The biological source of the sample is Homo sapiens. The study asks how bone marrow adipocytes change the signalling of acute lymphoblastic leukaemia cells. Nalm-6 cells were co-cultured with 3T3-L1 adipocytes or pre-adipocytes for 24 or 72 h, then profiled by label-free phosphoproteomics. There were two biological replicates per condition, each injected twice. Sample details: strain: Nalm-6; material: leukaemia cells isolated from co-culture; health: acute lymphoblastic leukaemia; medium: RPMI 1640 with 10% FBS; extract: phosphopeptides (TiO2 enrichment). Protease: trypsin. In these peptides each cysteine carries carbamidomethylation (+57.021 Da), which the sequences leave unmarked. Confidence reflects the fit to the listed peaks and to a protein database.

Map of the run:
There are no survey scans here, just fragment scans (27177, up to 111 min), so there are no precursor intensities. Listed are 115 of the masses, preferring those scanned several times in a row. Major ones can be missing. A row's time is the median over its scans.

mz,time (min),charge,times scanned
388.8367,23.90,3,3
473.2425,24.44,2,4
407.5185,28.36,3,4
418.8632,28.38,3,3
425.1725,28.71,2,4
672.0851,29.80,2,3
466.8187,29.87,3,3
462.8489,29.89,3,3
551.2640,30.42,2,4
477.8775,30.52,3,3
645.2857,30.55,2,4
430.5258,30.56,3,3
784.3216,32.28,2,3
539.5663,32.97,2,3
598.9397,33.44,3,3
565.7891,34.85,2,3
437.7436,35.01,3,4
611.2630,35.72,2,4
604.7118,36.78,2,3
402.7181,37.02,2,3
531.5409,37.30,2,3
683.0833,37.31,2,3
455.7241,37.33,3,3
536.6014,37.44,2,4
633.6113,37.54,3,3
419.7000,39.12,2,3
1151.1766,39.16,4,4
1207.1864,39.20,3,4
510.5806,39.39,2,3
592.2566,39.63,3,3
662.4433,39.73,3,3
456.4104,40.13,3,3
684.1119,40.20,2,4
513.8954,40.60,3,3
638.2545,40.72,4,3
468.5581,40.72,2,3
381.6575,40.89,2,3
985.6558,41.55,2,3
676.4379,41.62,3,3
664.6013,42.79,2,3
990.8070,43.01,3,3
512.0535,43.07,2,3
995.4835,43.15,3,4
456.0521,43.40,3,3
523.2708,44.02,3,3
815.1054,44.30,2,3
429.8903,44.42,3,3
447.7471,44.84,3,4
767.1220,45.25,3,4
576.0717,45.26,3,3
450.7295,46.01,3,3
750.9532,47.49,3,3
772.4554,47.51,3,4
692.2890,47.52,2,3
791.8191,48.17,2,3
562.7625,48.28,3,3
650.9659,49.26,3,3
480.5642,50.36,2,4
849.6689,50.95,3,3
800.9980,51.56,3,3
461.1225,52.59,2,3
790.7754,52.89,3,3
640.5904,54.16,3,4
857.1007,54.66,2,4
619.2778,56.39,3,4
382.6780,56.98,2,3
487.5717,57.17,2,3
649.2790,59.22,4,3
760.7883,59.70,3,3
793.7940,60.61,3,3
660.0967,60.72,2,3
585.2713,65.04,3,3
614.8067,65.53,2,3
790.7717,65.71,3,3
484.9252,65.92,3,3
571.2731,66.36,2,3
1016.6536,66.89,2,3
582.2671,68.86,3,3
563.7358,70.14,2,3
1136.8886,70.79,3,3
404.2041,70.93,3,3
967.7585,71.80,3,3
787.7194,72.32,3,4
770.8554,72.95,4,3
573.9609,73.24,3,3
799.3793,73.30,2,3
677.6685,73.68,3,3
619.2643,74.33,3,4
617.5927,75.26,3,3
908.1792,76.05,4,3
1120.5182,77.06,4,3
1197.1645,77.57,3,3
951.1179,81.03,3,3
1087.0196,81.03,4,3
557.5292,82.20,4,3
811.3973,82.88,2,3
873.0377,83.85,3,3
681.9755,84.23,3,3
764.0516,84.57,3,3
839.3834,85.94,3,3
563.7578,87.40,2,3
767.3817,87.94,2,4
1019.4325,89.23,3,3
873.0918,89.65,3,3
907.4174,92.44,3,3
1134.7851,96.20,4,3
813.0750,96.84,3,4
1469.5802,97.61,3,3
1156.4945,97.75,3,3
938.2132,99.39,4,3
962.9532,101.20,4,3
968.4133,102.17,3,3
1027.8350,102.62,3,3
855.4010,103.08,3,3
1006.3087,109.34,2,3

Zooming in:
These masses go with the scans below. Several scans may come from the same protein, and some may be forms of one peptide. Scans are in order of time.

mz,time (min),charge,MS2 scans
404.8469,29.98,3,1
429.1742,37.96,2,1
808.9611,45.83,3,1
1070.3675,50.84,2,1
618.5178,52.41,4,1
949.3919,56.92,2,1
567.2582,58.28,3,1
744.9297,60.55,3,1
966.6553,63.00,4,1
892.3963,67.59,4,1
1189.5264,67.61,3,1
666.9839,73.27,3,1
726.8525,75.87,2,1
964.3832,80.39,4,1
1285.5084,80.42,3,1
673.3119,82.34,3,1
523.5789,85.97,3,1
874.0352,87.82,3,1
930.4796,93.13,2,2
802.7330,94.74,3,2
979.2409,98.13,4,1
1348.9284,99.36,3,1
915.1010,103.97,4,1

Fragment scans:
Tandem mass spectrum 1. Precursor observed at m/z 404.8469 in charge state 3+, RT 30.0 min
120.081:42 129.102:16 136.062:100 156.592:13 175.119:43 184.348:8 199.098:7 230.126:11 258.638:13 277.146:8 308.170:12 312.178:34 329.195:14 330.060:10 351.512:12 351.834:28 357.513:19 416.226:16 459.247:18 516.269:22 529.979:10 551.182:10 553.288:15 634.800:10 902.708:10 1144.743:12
Marked peaks: y1+ +R = 175.119, y2+ +H = 312.178, y2++ = 156.592, y3+ +F = 459.247, y3++ = 230.126, y4+ +G = 516.269, y4++ = 258.638, imm F = 120.081
Interpretation: QRTS[Phospho]GSGFHR
Probability: 40%
Alternative assignments: QRTSGS[Phospho]GFHR (confidence 30%); QRT[Phospho]SGSGFHR (confidence 20%)

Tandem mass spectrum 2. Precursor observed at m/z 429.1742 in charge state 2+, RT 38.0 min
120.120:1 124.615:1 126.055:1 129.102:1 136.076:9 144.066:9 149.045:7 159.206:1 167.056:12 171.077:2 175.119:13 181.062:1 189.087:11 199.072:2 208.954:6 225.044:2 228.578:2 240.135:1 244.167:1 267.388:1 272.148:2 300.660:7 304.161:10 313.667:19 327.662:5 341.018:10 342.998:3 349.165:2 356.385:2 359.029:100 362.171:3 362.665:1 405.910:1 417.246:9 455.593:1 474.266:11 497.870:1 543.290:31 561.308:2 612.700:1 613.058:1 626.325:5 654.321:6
Marked peaks: y1+ +R = 175.119, y2+ +E = 304.161, y3+ +L = 417.246, y4+ +G = 474.266, y5-H3PO4+ = 543.290, y5-H3PO4++ = 272.148, b2-H2O+ = 199.072, a2+ = 189.087
Interpretation: DTS[Phospho]GLER
Probability: 80%
Alternative assignments: DT[Phospho]SGLER (confidence 20%)

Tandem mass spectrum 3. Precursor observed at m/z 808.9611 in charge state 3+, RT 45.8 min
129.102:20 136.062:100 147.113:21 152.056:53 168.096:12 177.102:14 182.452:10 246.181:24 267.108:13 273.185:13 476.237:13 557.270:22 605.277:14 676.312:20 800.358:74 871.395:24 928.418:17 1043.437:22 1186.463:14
Marked peaks: y1+ +K = 147.113, y2+ +V = 246.181, y4+ +DD = 476.237, y5+ +E = 605.277, y6+ +A = 676.312, b5+ = 557.270, b7+ +NE = 800.358, b8+ +A = 871.395, b9+ +G = 928.418, b10+ +D = 1043.437, y1-H2O+ = 129.102
Interpretation: EREAANEAGDS[Phospho]S[Phospho]QDEAEDDVK
Probability: 99%

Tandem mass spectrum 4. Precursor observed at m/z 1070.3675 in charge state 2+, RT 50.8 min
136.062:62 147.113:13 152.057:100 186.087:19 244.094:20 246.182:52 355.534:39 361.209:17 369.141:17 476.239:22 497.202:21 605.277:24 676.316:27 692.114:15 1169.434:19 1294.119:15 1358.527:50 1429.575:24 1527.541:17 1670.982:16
Relative to scan 3, the neutral mass is about 285.14 Da lighter. The peaks in common include scan 3's y1+, y2+, y4+, y5+ and y6+.
Marked peaks: y1+ +K = 147.113, y2+ +V = 246.182, y3+ +D = 361.209, y4+ +D = 476.239, y5+ +E = 605.277, y6+ +A = 676.316, y14-H3PO4+ = 1527.541, b4-NH3+ = 369.141, b5-H2O+ = 497.202, int. AGD = 244.094
Interpretation: EAANEAGDS[Phospho]S[Phospho]QDEAEDDVK
Probability: 90%

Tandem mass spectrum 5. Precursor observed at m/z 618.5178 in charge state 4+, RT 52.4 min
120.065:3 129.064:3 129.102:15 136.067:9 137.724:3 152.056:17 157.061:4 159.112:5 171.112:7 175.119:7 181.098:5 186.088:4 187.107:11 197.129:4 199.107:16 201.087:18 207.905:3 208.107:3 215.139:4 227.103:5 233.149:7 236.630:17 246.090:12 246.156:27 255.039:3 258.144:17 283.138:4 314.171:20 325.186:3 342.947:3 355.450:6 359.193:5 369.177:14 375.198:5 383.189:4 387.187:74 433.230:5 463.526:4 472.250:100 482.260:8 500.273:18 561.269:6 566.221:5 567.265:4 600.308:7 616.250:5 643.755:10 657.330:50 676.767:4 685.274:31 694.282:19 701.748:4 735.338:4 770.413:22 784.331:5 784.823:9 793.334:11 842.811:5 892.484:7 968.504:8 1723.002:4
Marked peaks: y1+ +R = 175.119, y2+ +A = 246.156, y3+ +E = 375.198, y4+ +P = 472.250, y4++ = 236.630, y5+ +Q = 600.308, y6+ +G = 657.330, y7+ +L = 770.413, b2+ +SS[Phospho] = 255.039, b12++ = 701.748, b2-H3PO4+ = 157.061, b15-NH3++ = 842.811, int. PGQ = 283.138
Interpretation: SS[Phospho]PVNNHHS[Phospho]PGQTPTLGQPEAR
Probability: 55%
Alternative assignments: S[Phospho]SPVNNHHS[Phospho]PGQTPTLGQPEAR (confidence 20%); SS[Phospho]PVNNHHSPGQT[Phospho]PTLGQPEAR (confidence 5%)

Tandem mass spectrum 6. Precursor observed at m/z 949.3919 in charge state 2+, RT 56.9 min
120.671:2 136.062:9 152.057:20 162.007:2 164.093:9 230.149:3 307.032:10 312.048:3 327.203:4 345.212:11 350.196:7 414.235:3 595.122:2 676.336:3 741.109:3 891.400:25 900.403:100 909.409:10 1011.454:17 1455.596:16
Marked peaks: y3+ +PTK = 345.212, b6+ = 676.336, b9+ +GYD = 1011.454, y2-H2O+ = 230.149, y3-H2O+ = 327.203, y4-H3PO4+ = 414.235, b13-H3PO4+ = 1455.596, parent-H3PO4++ = 900.403
Interpretation: RAETFAGYDCTNS[Phospho]PTK
Probability: 85%

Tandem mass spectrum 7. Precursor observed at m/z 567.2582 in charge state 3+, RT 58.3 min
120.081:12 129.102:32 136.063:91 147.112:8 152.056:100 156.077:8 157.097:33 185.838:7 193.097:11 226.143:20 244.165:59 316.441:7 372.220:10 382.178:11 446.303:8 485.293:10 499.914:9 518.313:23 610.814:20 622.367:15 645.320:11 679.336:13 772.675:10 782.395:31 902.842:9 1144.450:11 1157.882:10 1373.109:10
Marked peaks: y1+ +K = 147.112, y2+ +P = 244.165, y4+ +GA = 372.220, y6+ +HL = 622.367, y7+ +C = 782.395, y12++ = 610.814, y1-H2O+ = 129.102, y13-H3PO4++ = 645.320, b4-H3PO4+ = 382.178, a2+ = 157.097
Interpretation: SPQS[Phospho]PGGNICHLGAPK
Probability: 80%
Alternative assignments: S[Phospho]PQSPGGNICHLGAPK (confidence 10%)

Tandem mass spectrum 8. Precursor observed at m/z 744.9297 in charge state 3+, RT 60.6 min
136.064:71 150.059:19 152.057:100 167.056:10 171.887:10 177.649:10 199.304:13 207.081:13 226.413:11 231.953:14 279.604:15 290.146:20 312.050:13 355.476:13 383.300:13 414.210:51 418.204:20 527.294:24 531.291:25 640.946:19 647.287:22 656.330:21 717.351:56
Marked peaks: y2+ +DR = 290.146, y3+ +Q = 418.204, y4+ +L = 531.291, y6+ +GE = 717.351, b3+ +RQE = 414.210, b4+ +I = 527.294, b5+ +E = 656.330
Interpretation: RQEIES[Phospho]DS[Phospho]ES[Phospho]DGELQDR
Probability: 85%

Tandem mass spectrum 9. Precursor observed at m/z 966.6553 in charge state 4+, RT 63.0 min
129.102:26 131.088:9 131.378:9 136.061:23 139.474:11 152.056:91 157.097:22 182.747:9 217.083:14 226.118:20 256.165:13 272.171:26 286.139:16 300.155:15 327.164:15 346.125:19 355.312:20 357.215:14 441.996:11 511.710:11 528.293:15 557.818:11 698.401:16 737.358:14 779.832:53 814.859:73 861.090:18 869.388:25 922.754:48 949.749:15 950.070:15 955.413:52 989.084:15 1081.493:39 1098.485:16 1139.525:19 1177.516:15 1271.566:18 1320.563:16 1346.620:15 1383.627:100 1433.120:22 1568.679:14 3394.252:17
Marked peaks: no ion series assigned
Interpretation: no peptide assigned

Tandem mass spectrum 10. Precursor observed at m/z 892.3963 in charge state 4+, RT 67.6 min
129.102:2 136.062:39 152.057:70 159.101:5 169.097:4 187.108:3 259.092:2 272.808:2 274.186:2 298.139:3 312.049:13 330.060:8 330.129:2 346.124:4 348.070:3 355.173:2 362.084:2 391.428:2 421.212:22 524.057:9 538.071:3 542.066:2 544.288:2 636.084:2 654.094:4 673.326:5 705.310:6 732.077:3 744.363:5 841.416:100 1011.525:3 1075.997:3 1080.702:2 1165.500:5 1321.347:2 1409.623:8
Marked peaks: y5+ = 544.288, y6+ +E = 673.326, y7+ +A = 744.363, y8+ +P = 841.416, y8++ = 421.212, y10+ +GL = 1011.525, b2+ +VS = 187.108, y25-NH3++ = 1409.623, b2-H2O+ = 169.097, b3-H2O+ = 298.139, int. EE = 259.092, int. EEA = 330.129, int. SEE = 346.124
Interpretation: VSEEAESQQQWDTSKGEQVS[Phospho]QNGLPAEQGSPR
Probability: 20%
Alternative assignments: VSEEAES[Phospho]QQQWDTSKGEQVSQNGLPAEQGSPR (confidence 15%); VSEEAESQQQWDTS[Phospho]KGEQVSQNGLPAEQGSPR (confidence 15%); VSEEAESQQQWDT[Phospho]SKGEQVSQNGLPAEQGSPR (confidence 10%)

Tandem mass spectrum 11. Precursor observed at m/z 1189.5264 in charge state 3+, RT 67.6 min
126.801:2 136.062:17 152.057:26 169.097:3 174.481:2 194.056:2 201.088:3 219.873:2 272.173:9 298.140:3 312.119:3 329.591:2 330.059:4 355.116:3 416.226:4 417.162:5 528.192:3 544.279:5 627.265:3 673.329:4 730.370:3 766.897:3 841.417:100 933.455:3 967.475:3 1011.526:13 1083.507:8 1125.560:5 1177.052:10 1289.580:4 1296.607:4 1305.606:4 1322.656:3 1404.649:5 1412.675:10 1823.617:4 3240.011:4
Marked peaks: y2+ +PR = 272.173, y4+ +GS = 416.226, y5+ +Q = 544.279, y6+ +E = 673.329, y8+ +PA = 841.417, y10+ +GL = 1011.526, y11+ +N = 1125.560, y13-H3PO4+ = 1322.656, y22-H3PO4++ = 1177.052, y26-H3PO4++ = 1412.675, b2-H2O+ = 169.097, b3-H2O+ = 298.140, b6-H2O+ = 627.265, int. EA = 201.088, int. SEEA = 417.162
Interpretation: VSEEAESQQQWDTSKGEQVS[Phospho]QNGLPAEQGSPR
Probability: 65%
Alternative assignments: VSEEAESQQQWDTS[Phospho]KGEQVSQNGLPAEQGSPR (confidence 10%); VS[Phospho]EEAESQQQWDTSKGEQVSQNGLPAEQGSPR (confidence 5%); VSEEAESQQQWDT[Phospho]SKGEQVSQNGLPAEQGSPR (confidence 5%)

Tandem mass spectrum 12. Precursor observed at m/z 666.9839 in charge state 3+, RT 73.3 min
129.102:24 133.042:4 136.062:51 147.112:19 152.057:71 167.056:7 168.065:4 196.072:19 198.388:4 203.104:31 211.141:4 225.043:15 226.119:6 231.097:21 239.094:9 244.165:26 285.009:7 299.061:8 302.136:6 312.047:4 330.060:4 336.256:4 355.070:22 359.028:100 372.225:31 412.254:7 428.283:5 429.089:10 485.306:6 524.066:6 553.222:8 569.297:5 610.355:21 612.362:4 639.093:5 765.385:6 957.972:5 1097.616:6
Marked peaks: y1+ +K = 147.112, y2+ +P = 244.165, y6+ = 610.355, b2+ +TE = 231.097, b3+ +A = 302.136, y1-H2O+ = 129.102, y11-H3PO4+ = 1097.616, a2+ = 203.104, imm C(cam) = 133.042
Interpretation: TEAACLSAPHLAS[Phospho]PPATPK
Probability: 90%

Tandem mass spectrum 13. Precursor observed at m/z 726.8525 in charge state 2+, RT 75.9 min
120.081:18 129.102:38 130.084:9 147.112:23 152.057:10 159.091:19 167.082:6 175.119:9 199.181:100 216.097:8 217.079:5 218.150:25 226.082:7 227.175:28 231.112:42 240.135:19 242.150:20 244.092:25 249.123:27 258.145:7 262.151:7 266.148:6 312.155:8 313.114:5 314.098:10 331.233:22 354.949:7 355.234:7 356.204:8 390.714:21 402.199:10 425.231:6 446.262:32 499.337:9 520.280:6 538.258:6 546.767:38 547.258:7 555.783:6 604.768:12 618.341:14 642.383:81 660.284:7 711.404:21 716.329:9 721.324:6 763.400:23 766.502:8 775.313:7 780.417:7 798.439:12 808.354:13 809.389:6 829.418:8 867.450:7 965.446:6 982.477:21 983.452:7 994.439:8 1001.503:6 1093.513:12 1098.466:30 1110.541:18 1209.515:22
Marked peaks: y1+ +K = 147.112, y2+ +A = 218.150, y3+ +L = 331.233, y4+ +D = 446.262, y6+ +PV = 642.383, y7+ +S[Phospho] = 809.389, y9+ +SS = 983.452, y10+ +D = 1098.466, b2+ +LL = 227.175, b3+ +Q = 355.234, y1-H2O+ = 129.102, y1-NH3+ = 130.084, y7-H3PO4+ = 711.404, y7-H3PO4++ = 356.204, y8-H3PO4+ = 798.439, y11-NH3+ = 1209.515, y11-H2O++ = 604.768, a2+ = 199.181, int. QD-CO = 216.097, int. LQ = 242.150, int. QD = 244.092, int. PVD = 312.155
Interpretation: LLQDSSS[Phospho]PVDLAK
Probability: 99%

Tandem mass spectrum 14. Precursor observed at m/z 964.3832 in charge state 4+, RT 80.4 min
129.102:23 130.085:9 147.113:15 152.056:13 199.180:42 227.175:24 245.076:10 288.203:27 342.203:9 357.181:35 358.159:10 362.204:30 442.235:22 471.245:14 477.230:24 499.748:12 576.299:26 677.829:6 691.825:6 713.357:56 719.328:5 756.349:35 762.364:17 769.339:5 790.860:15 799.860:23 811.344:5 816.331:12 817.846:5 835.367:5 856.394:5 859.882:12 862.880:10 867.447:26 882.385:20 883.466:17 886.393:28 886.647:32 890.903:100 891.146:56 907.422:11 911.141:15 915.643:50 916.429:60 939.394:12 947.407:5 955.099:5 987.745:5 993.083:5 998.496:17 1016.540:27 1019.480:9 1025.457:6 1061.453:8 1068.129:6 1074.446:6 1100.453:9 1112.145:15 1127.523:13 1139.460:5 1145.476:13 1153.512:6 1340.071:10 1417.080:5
Marked peaks: y1+ +K = 147.113, y3+ +SQ = 362.204, y4+ +D = 477.230, y5+ +V = 576.299, y6+ +H = 713.357, y6++ = 357.181, y8+ +GI = 883.466, y8++ = 442.235, y9+ +D = 998.496, y9++ = 499.748, y10+ +E = 1127.523, b2+ +IL = 227.175, b3+ +D = 342.203, b4+ +E = 471.245, b12++ = 691.825, b13++ +E = 756.349, b14++ +S = 799.860, y1-H2O+ = 129.102, y1-NH3+ = 130.085, b14-H2O++ = 790.860, a2+ = 199.180, int. DE = 245.076, int. LDE = 358.159
Interpretation: ILDELDKDDSTHESLS[Phospho]QES[Phospho]ES[Phospho]EEDGIHVDSQK
Probability: 50%
Alternative assignments: ILDELDKDDSTHES[Phospho]LSQES[Phospho]ES[Phospho]EEDGIHVDSQK (confidence 15%); ILDELDKDDSTHES[Phospho]LS[Phospho]QES[Phospho]ESEEDGIHVDSQK (confidence 10%); ILDELDKDDSTHES[Phospho]LS[Phospho]QESES[Phospho]EEDGIHVDSQK (confidence 10%)

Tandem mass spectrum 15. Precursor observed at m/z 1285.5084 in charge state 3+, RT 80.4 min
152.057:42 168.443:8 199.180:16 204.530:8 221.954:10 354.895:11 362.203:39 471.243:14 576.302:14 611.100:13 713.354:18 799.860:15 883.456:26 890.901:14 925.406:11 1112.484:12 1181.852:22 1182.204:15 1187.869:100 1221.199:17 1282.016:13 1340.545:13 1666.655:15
Marked peaks: no ion series assigned
Interpretation: not identified

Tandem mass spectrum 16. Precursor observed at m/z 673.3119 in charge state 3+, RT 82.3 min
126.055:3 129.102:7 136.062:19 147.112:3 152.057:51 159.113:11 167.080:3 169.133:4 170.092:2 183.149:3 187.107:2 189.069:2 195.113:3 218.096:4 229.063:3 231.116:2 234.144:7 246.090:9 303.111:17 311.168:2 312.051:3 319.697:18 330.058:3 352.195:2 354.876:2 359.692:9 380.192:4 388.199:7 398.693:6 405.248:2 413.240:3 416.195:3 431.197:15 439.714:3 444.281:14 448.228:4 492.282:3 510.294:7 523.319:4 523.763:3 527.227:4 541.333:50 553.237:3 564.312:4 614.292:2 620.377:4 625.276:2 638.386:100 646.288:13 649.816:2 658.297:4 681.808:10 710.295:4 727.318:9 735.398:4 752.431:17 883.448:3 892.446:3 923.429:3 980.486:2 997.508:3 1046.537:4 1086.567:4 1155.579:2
Marked peaks: y1+ +K = 147.112, y2+ +S = 234.144, y4+ +PL = 444.281, y5+ +P = 541.333, y6+ +P = 638.386, y6++ = 319.697, y7+ +N = 752.431, y9+ +NM = 997.508, b2+ +MG = 189.069, b3+ +N = 303.111, b4+ +L = 416.195, b6+ +QN = 658.297, y1-H2O+ = 129.102, y5-H2O+ = 523.319, y6-H2O+ = 620.377, y7-NH3+ = 735.398, y9-NH3+ = 980.486, b5-NH3+ = 527.227, b7-H3PO4+ = 727.318, a4+ = 388.199, int. PP = 195.113, int. NM-CO = 218.096, int. NM = 246.090, int. PVN = 311.168, int. PPPL = 405.248, int. PPPLS = 492.282
Interpretation: MGNLQNS[Phospho]PVNMNPPPLSK
Probability: 99%

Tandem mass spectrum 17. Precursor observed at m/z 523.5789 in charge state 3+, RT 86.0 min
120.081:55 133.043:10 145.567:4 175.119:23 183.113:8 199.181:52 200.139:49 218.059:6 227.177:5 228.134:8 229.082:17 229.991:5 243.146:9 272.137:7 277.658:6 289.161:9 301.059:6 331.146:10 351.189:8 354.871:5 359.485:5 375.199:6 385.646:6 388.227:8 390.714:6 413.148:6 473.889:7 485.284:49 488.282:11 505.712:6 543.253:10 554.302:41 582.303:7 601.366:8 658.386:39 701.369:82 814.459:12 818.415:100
Marked peaks: y1+ +R = 175.119, y2+ +N = 289.161, y3+ +V = 388.227, y4+ +P = 485.284, y4++ = 243.146, b2+ +NL = 228.134, b5+ +NNS = 543.253, y2-NH3+ = 272.137, y5-H3PO4+ = 554.302, y5-H3PO4++ = 277.658, y6-H3PO4+ = 701.369, y6-H3PO4++ = 351.189, y7-H3PO4+ = 814.459, a2+ = 200.139, imm F = 120.081
Interpretation: NLNNSNLFS[Phospho]PVNR
Probability: 99%
Likely also present: LLCGLLAER [z=2] - b2+ = 227.177, y3+ = 375.199, y4+ = 488.282, y5+ = 601.366, y6+ = 658.386, y7+ = 818.415

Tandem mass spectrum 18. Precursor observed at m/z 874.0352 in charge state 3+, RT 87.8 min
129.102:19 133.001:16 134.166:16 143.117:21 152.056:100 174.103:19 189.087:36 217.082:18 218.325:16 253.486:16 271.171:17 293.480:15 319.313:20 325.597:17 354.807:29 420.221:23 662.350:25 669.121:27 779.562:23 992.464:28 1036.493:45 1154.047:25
Marked peaks: y5+ = 662.350, y9+ = 1036.493, b2+ +SE = 217.082, y1-H2O+ = 129.102, a2+ = 189.087
Interpretation: SEDS[Phospho]LLRNSDEEESASESELWK
Probability: 30%
Alternative assignments: SEDSLLRNS[Phospho]DEEESASESELWK (confidence 25%)

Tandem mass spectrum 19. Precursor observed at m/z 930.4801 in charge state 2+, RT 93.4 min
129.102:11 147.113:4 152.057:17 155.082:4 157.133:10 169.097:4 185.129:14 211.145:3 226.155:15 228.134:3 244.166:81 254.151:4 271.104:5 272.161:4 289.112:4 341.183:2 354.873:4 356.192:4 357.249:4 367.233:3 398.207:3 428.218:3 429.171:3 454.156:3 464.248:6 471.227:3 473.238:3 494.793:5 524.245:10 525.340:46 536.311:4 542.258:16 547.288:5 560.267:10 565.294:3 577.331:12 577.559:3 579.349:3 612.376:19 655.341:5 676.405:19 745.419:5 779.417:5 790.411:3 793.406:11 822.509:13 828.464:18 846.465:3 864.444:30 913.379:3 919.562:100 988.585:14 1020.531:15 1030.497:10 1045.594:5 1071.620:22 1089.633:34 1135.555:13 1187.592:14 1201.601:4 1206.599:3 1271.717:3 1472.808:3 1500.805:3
Marked peaks: y1+ +K = 147.113, y2+ +P = 244.166, y3+ +L = 357.249, y5+ +PA = 525.340, y6+ +S = 612.376, y8+ +PL = 822.509, y9+ +P = 919.562, b2+ +AL = 185.129, b3+ +S = 272.161, b6+ +SGG = 473.238, b7+ +S = 560.267, y1-H2O+ = 129.102, y2-H2O+ = 226.155, y10-H3PO4+ = 988.585, y10-H3PO4++ = 494.793, y11-H3PO4+ = 1089.633, b3-H2O+ = 254.151, b4-H2O+ = 341.183, b5-H2O+ = 398.207, b7-H2O+ = 542.258, b8-H2O+ = 655.341, a2+ = 157.133, int. PA = 169.097, int. PL = 211.145, int. SSGG = 289.112, int. PLSPAL = 579.349
Interpretation: ALSSGGSITS[Phospho]PPLSPALPK
Probability: 99%

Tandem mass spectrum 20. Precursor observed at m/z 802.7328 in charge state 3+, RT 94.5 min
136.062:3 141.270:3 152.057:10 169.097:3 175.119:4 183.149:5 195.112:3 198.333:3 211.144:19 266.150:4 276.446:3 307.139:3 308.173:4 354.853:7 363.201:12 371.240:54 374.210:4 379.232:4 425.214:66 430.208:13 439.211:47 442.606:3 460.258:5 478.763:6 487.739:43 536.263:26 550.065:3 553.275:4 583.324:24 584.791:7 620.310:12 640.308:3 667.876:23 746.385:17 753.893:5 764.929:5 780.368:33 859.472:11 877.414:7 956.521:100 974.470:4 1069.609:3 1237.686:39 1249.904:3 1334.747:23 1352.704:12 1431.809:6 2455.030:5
Marked peaks: y1+ +R = 175.119, y3+ +PV = 371.240, y5+ +PD = 583.324, y6+ +Y = 746.385, y7+ +L = 859.472, y8+ +P = 956.521, y8++ = 478.763, y9+ +L = 1069.609, y11+ +PA = 1237.686, y12+ +P = 1334.747, y12++ = 667.876, y13+ +P = 1431.809, y14++ +P = 764.929, b3+ +HGL = 308.173, b6+ +TSG = 553.275, b7+ +S = 640.308, b9-H3PO4+ = 780.368, b10-H3PO4+ = 877.414, b10-H3PO4++ = 439.211, b11-H3PO4+ = 974.470, b11-H3PO4++ = 487.739, b12-H3PO4++ = 536.263, b13-H3PO4++ = 584.791, b14-H3PO4++ = 620.310, b15-H3PO4+ = 1352.704, int. PA = 169.097, int. LP-CO = 183.149, int. PP = 195.112, int. LP = 211.144, int. PPA = 266.150, int. PPPA = 363.201, int. PLY = 374.210, int. PPAL = 379.232, int. PPPPA = 460.258
Interpretation: HGLTSGSAS[Phospho]PPPPALPLYPDPVR
Probability: 98%

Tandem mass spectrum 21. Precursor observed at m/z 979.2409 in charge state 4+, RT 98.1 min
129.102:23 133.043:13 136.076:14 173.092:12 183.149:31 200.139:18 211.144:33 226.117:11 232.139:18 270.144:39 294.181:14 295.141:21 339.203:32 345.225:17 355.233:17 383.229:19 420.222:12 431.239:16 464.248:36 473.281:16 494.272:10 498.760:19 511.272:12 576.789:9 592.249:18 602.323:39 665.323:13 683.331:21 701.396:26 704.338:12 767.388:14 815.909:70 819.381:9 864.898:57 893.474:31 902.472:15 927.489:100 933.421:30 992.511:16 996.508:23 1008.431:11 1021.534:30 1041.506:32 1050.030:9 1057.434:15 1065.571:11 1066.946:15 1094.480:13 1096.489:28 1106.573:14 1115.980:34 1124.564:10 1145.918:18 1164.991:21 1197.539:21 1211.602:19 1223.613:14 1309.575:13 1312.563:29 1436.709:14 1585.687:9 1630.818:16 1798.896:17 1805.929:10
Marked peaks: y2+ +GR = 232.139, y3+ +L = 345.225, y4+ +Q = 473.281, y5+ +E = 602.323, y6+ +V = 701.396, y8+ +PE = 927.489, y8++ = 464.248, y9+ +S[Phospho] = 1094.480, y11+ +SQ = 1309.575, y15++ = 864.898, y19++ = 1041.506, b2+ +TA = 173.092, b3+ +P = 270.144, b4+ +L = 383.229, y9-H3PO4+ = 996.508, y9-H3PO4++ = 498.760, y10-H3PO4+ = 1124.564, y11-H3PO4+ = 1211.602, y13-H3PO4+ = 1436.709, y14-H3PO4++ = 767.388, y15-H3PO4+ = 1630.818, y15-H3PO4++ = 815.909, y17-H3PO4+ = 1798.896, y19-H3PO4++ = 992.511, a4+ = 355.233, int. PL-CO = 183.149, int. PL = 211.144, int. PQ = 226.117, int. PLQ = 339.203, int. PPPQ = 420.222
Interpretation: TAPLPPASQTTPLQMALNGKPAPPPQSQS[Phospho]PEVEQLGR
Probability: 99%

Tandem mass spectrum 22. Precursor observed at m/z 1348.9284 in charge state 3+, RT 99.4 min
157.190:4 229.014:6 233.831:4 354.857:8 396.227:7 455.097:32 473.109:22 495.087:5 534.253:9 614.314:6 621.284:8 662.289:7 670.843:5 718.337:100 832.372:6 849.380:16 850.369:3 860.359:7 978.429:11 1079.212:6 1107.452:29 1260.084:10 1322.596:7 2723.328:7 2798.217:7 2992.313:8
Marked peaks: y5+ = 534.253, y6+ +S = 621.284, y7+ +P = 718.337, y8+ +M = 849.380, y9+ +E = 978.429, b8+ = 860.359, y24-NH3++ = 1260.084, int. PGLQ = 396.227, int. PSTQLS = 614.314
Interpretation: NQMGDSNISS[Phospho]PGLQPSTQLSNLGSTETLEEMPSGSQDK
Probability: 20%
Alternative assignments: NQMGDSNISSPGLQPSTQLSNLGS[Phospho]TETLEEMPSGSQDK (confidence 5%); NQMGDSNISSPGLQPSTQLS[Phospho]NLGSTETLEEMPSGSQDK (confidence 5%); NQMGDSNISSPGLQPSTQLSNLGST[Phospho]ETLEEMPSGSQDK (confidence 5%)

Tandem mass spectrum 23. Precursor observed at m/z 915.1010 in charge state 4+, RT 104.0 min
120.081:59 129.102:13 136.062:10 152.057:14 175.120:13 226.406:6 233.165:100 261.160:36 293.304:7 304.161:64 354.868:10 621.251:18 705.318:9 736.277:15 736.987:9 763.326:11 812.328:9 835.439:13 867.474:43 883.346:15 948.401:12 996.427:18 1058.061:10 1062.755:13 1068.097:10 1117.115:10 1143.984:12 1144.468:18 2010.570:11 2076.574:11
Marked peaks: y1+ +R = 175.120, y2+ +E = 304.161, y5+ +DSD = 621.251, y6+ +D = 736.277, y7+ +F = 883.346, y8+ +L = 996.427, b2+ +LF = 261.160, y12-H3PO4++ = 705.318, y19-H3PO4++ = 1143.984, a2+ = 233.165, imm F = 120.081
Interpretation: LFEDDDS[Phospho]NEKLFDEEEDSS[Phospho]EKLFDDSDER
Probability: 45%
Alternative assignments: LFEDDDS[Phospho]NEKLFDEEEDS[Phospho]SEKLFDDSDER (confidence 40%)

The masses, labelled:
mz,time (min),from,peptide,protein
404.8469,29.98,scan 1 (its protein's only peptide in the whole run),QRTS[Phospho]GSGFHR (site uncertain),WTAP (rests on one peptide)
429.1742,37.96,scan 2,DTS[Phospho]GLER (site uncertain),PNN
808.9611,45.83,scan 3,EREAANEAGDS[Phospho]S[Phospho]QDEAEDDVK,POLR3E
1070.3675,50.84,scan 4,EAANEAGDS[Phospho]S[Phospho]QDEAEDDVK,POLR3E
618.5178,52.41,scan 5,SS[Phospho]PVNNHHS[Phospho]PGQTPTLGQPEAR (site uncertain),CEP170 (or a close relative)
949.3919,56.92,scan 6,RAETFAGYDCTNS[Phospho]PTK,ARHGEF18
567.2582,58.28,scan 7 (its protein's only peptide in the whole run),SPQS[Phospho]PGGNICHLGAPK (site uncertain),ZNF576 (rests on one peptide)
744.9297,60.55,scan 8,RQEIES[Phospho]DS[Phospho]ES[Phospho]DGELQDR,SETD2
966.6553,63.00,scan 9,unknown,-
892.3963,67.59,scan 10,VSEEAESQQQWDTSKGEQVS[Phospho]QNGLPAEQGSPR (only a guess),"SPTBN1, if the peptide is right"
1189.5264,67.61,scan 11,VSEEAESQQQWDTSKGEQVS[Phospho]QNGLPAEQGSPR (site uncertain),SPTBN1
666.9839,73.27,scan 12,TEAACLSAPHLAS[Phospho]PPATPK,AHDC1
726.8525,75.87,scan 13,LLQDSSS[Phospho]PVDLAK,NCOA2
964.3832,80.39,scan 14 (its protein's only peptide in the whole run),ILDELDKDDSTHESLS[Phospho]QES[Phospho]ES[Phospho]EEDGIHVDSQK (site uncertain),RPAP3 (rests on one peptide)
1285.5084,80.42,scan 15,unknown,-
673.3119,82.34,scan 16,MGNLQNS[Phospho]PVNMNPPPLSK,NCOA2
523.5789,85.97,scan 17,NLNNSNLFS[Phospho]PVNR,NUP98
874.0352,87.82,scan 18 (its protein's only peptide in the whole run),SEDS[Phospho]LLRNSDEEESASESELWK (only a guess),"FRA10AC1, if the peptide is right (rests on one peptide)"
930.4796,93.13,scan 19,ALSSGGSITS[Phospho]PPLSPALPK,GIGYF2
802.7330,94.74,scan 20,HGLTSGSAS[Phospho]PPPPALPLYPDPVR,ZNF592
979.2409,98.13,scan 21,TAPLPPASQTTPLQMALNGKPAPPPQSQS[Phospho]PEVEQLGR,NUP98
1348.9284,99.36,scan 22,NQMGDSNISS[Phospho]PGLQPSTQLSNLGSTETLEEMPSGSQDK (only a guess),"DCP1A, if the peptide is right"
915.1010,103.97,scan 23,LFEDDDS[Phospho]NEKLFDEEEDSS[Phospho]EKLFDDSDER (site uncertain),HTATSF1

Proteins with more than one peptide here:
- Scans 3 and 4: 2 peptides of DNA-directed RNA polymerase III subunit RPC5 (POLR3E, Q9NVU0). These scans cover residues 151-171 of its 708 residues.
- Scans 13 and 16: 2 peptides of Nuclear receptor coactivator 2 (NCOA2, Q15596). These scans cover residues 559-576 and 693-705 of its 1464 residues.
- Scans 17 and 21: 2 peptides of Nuclear pore complex protein Nup98-Nup96 (NUP98, P52948). These scans cover residues 604-616 and 906-942 of its 1817 residues.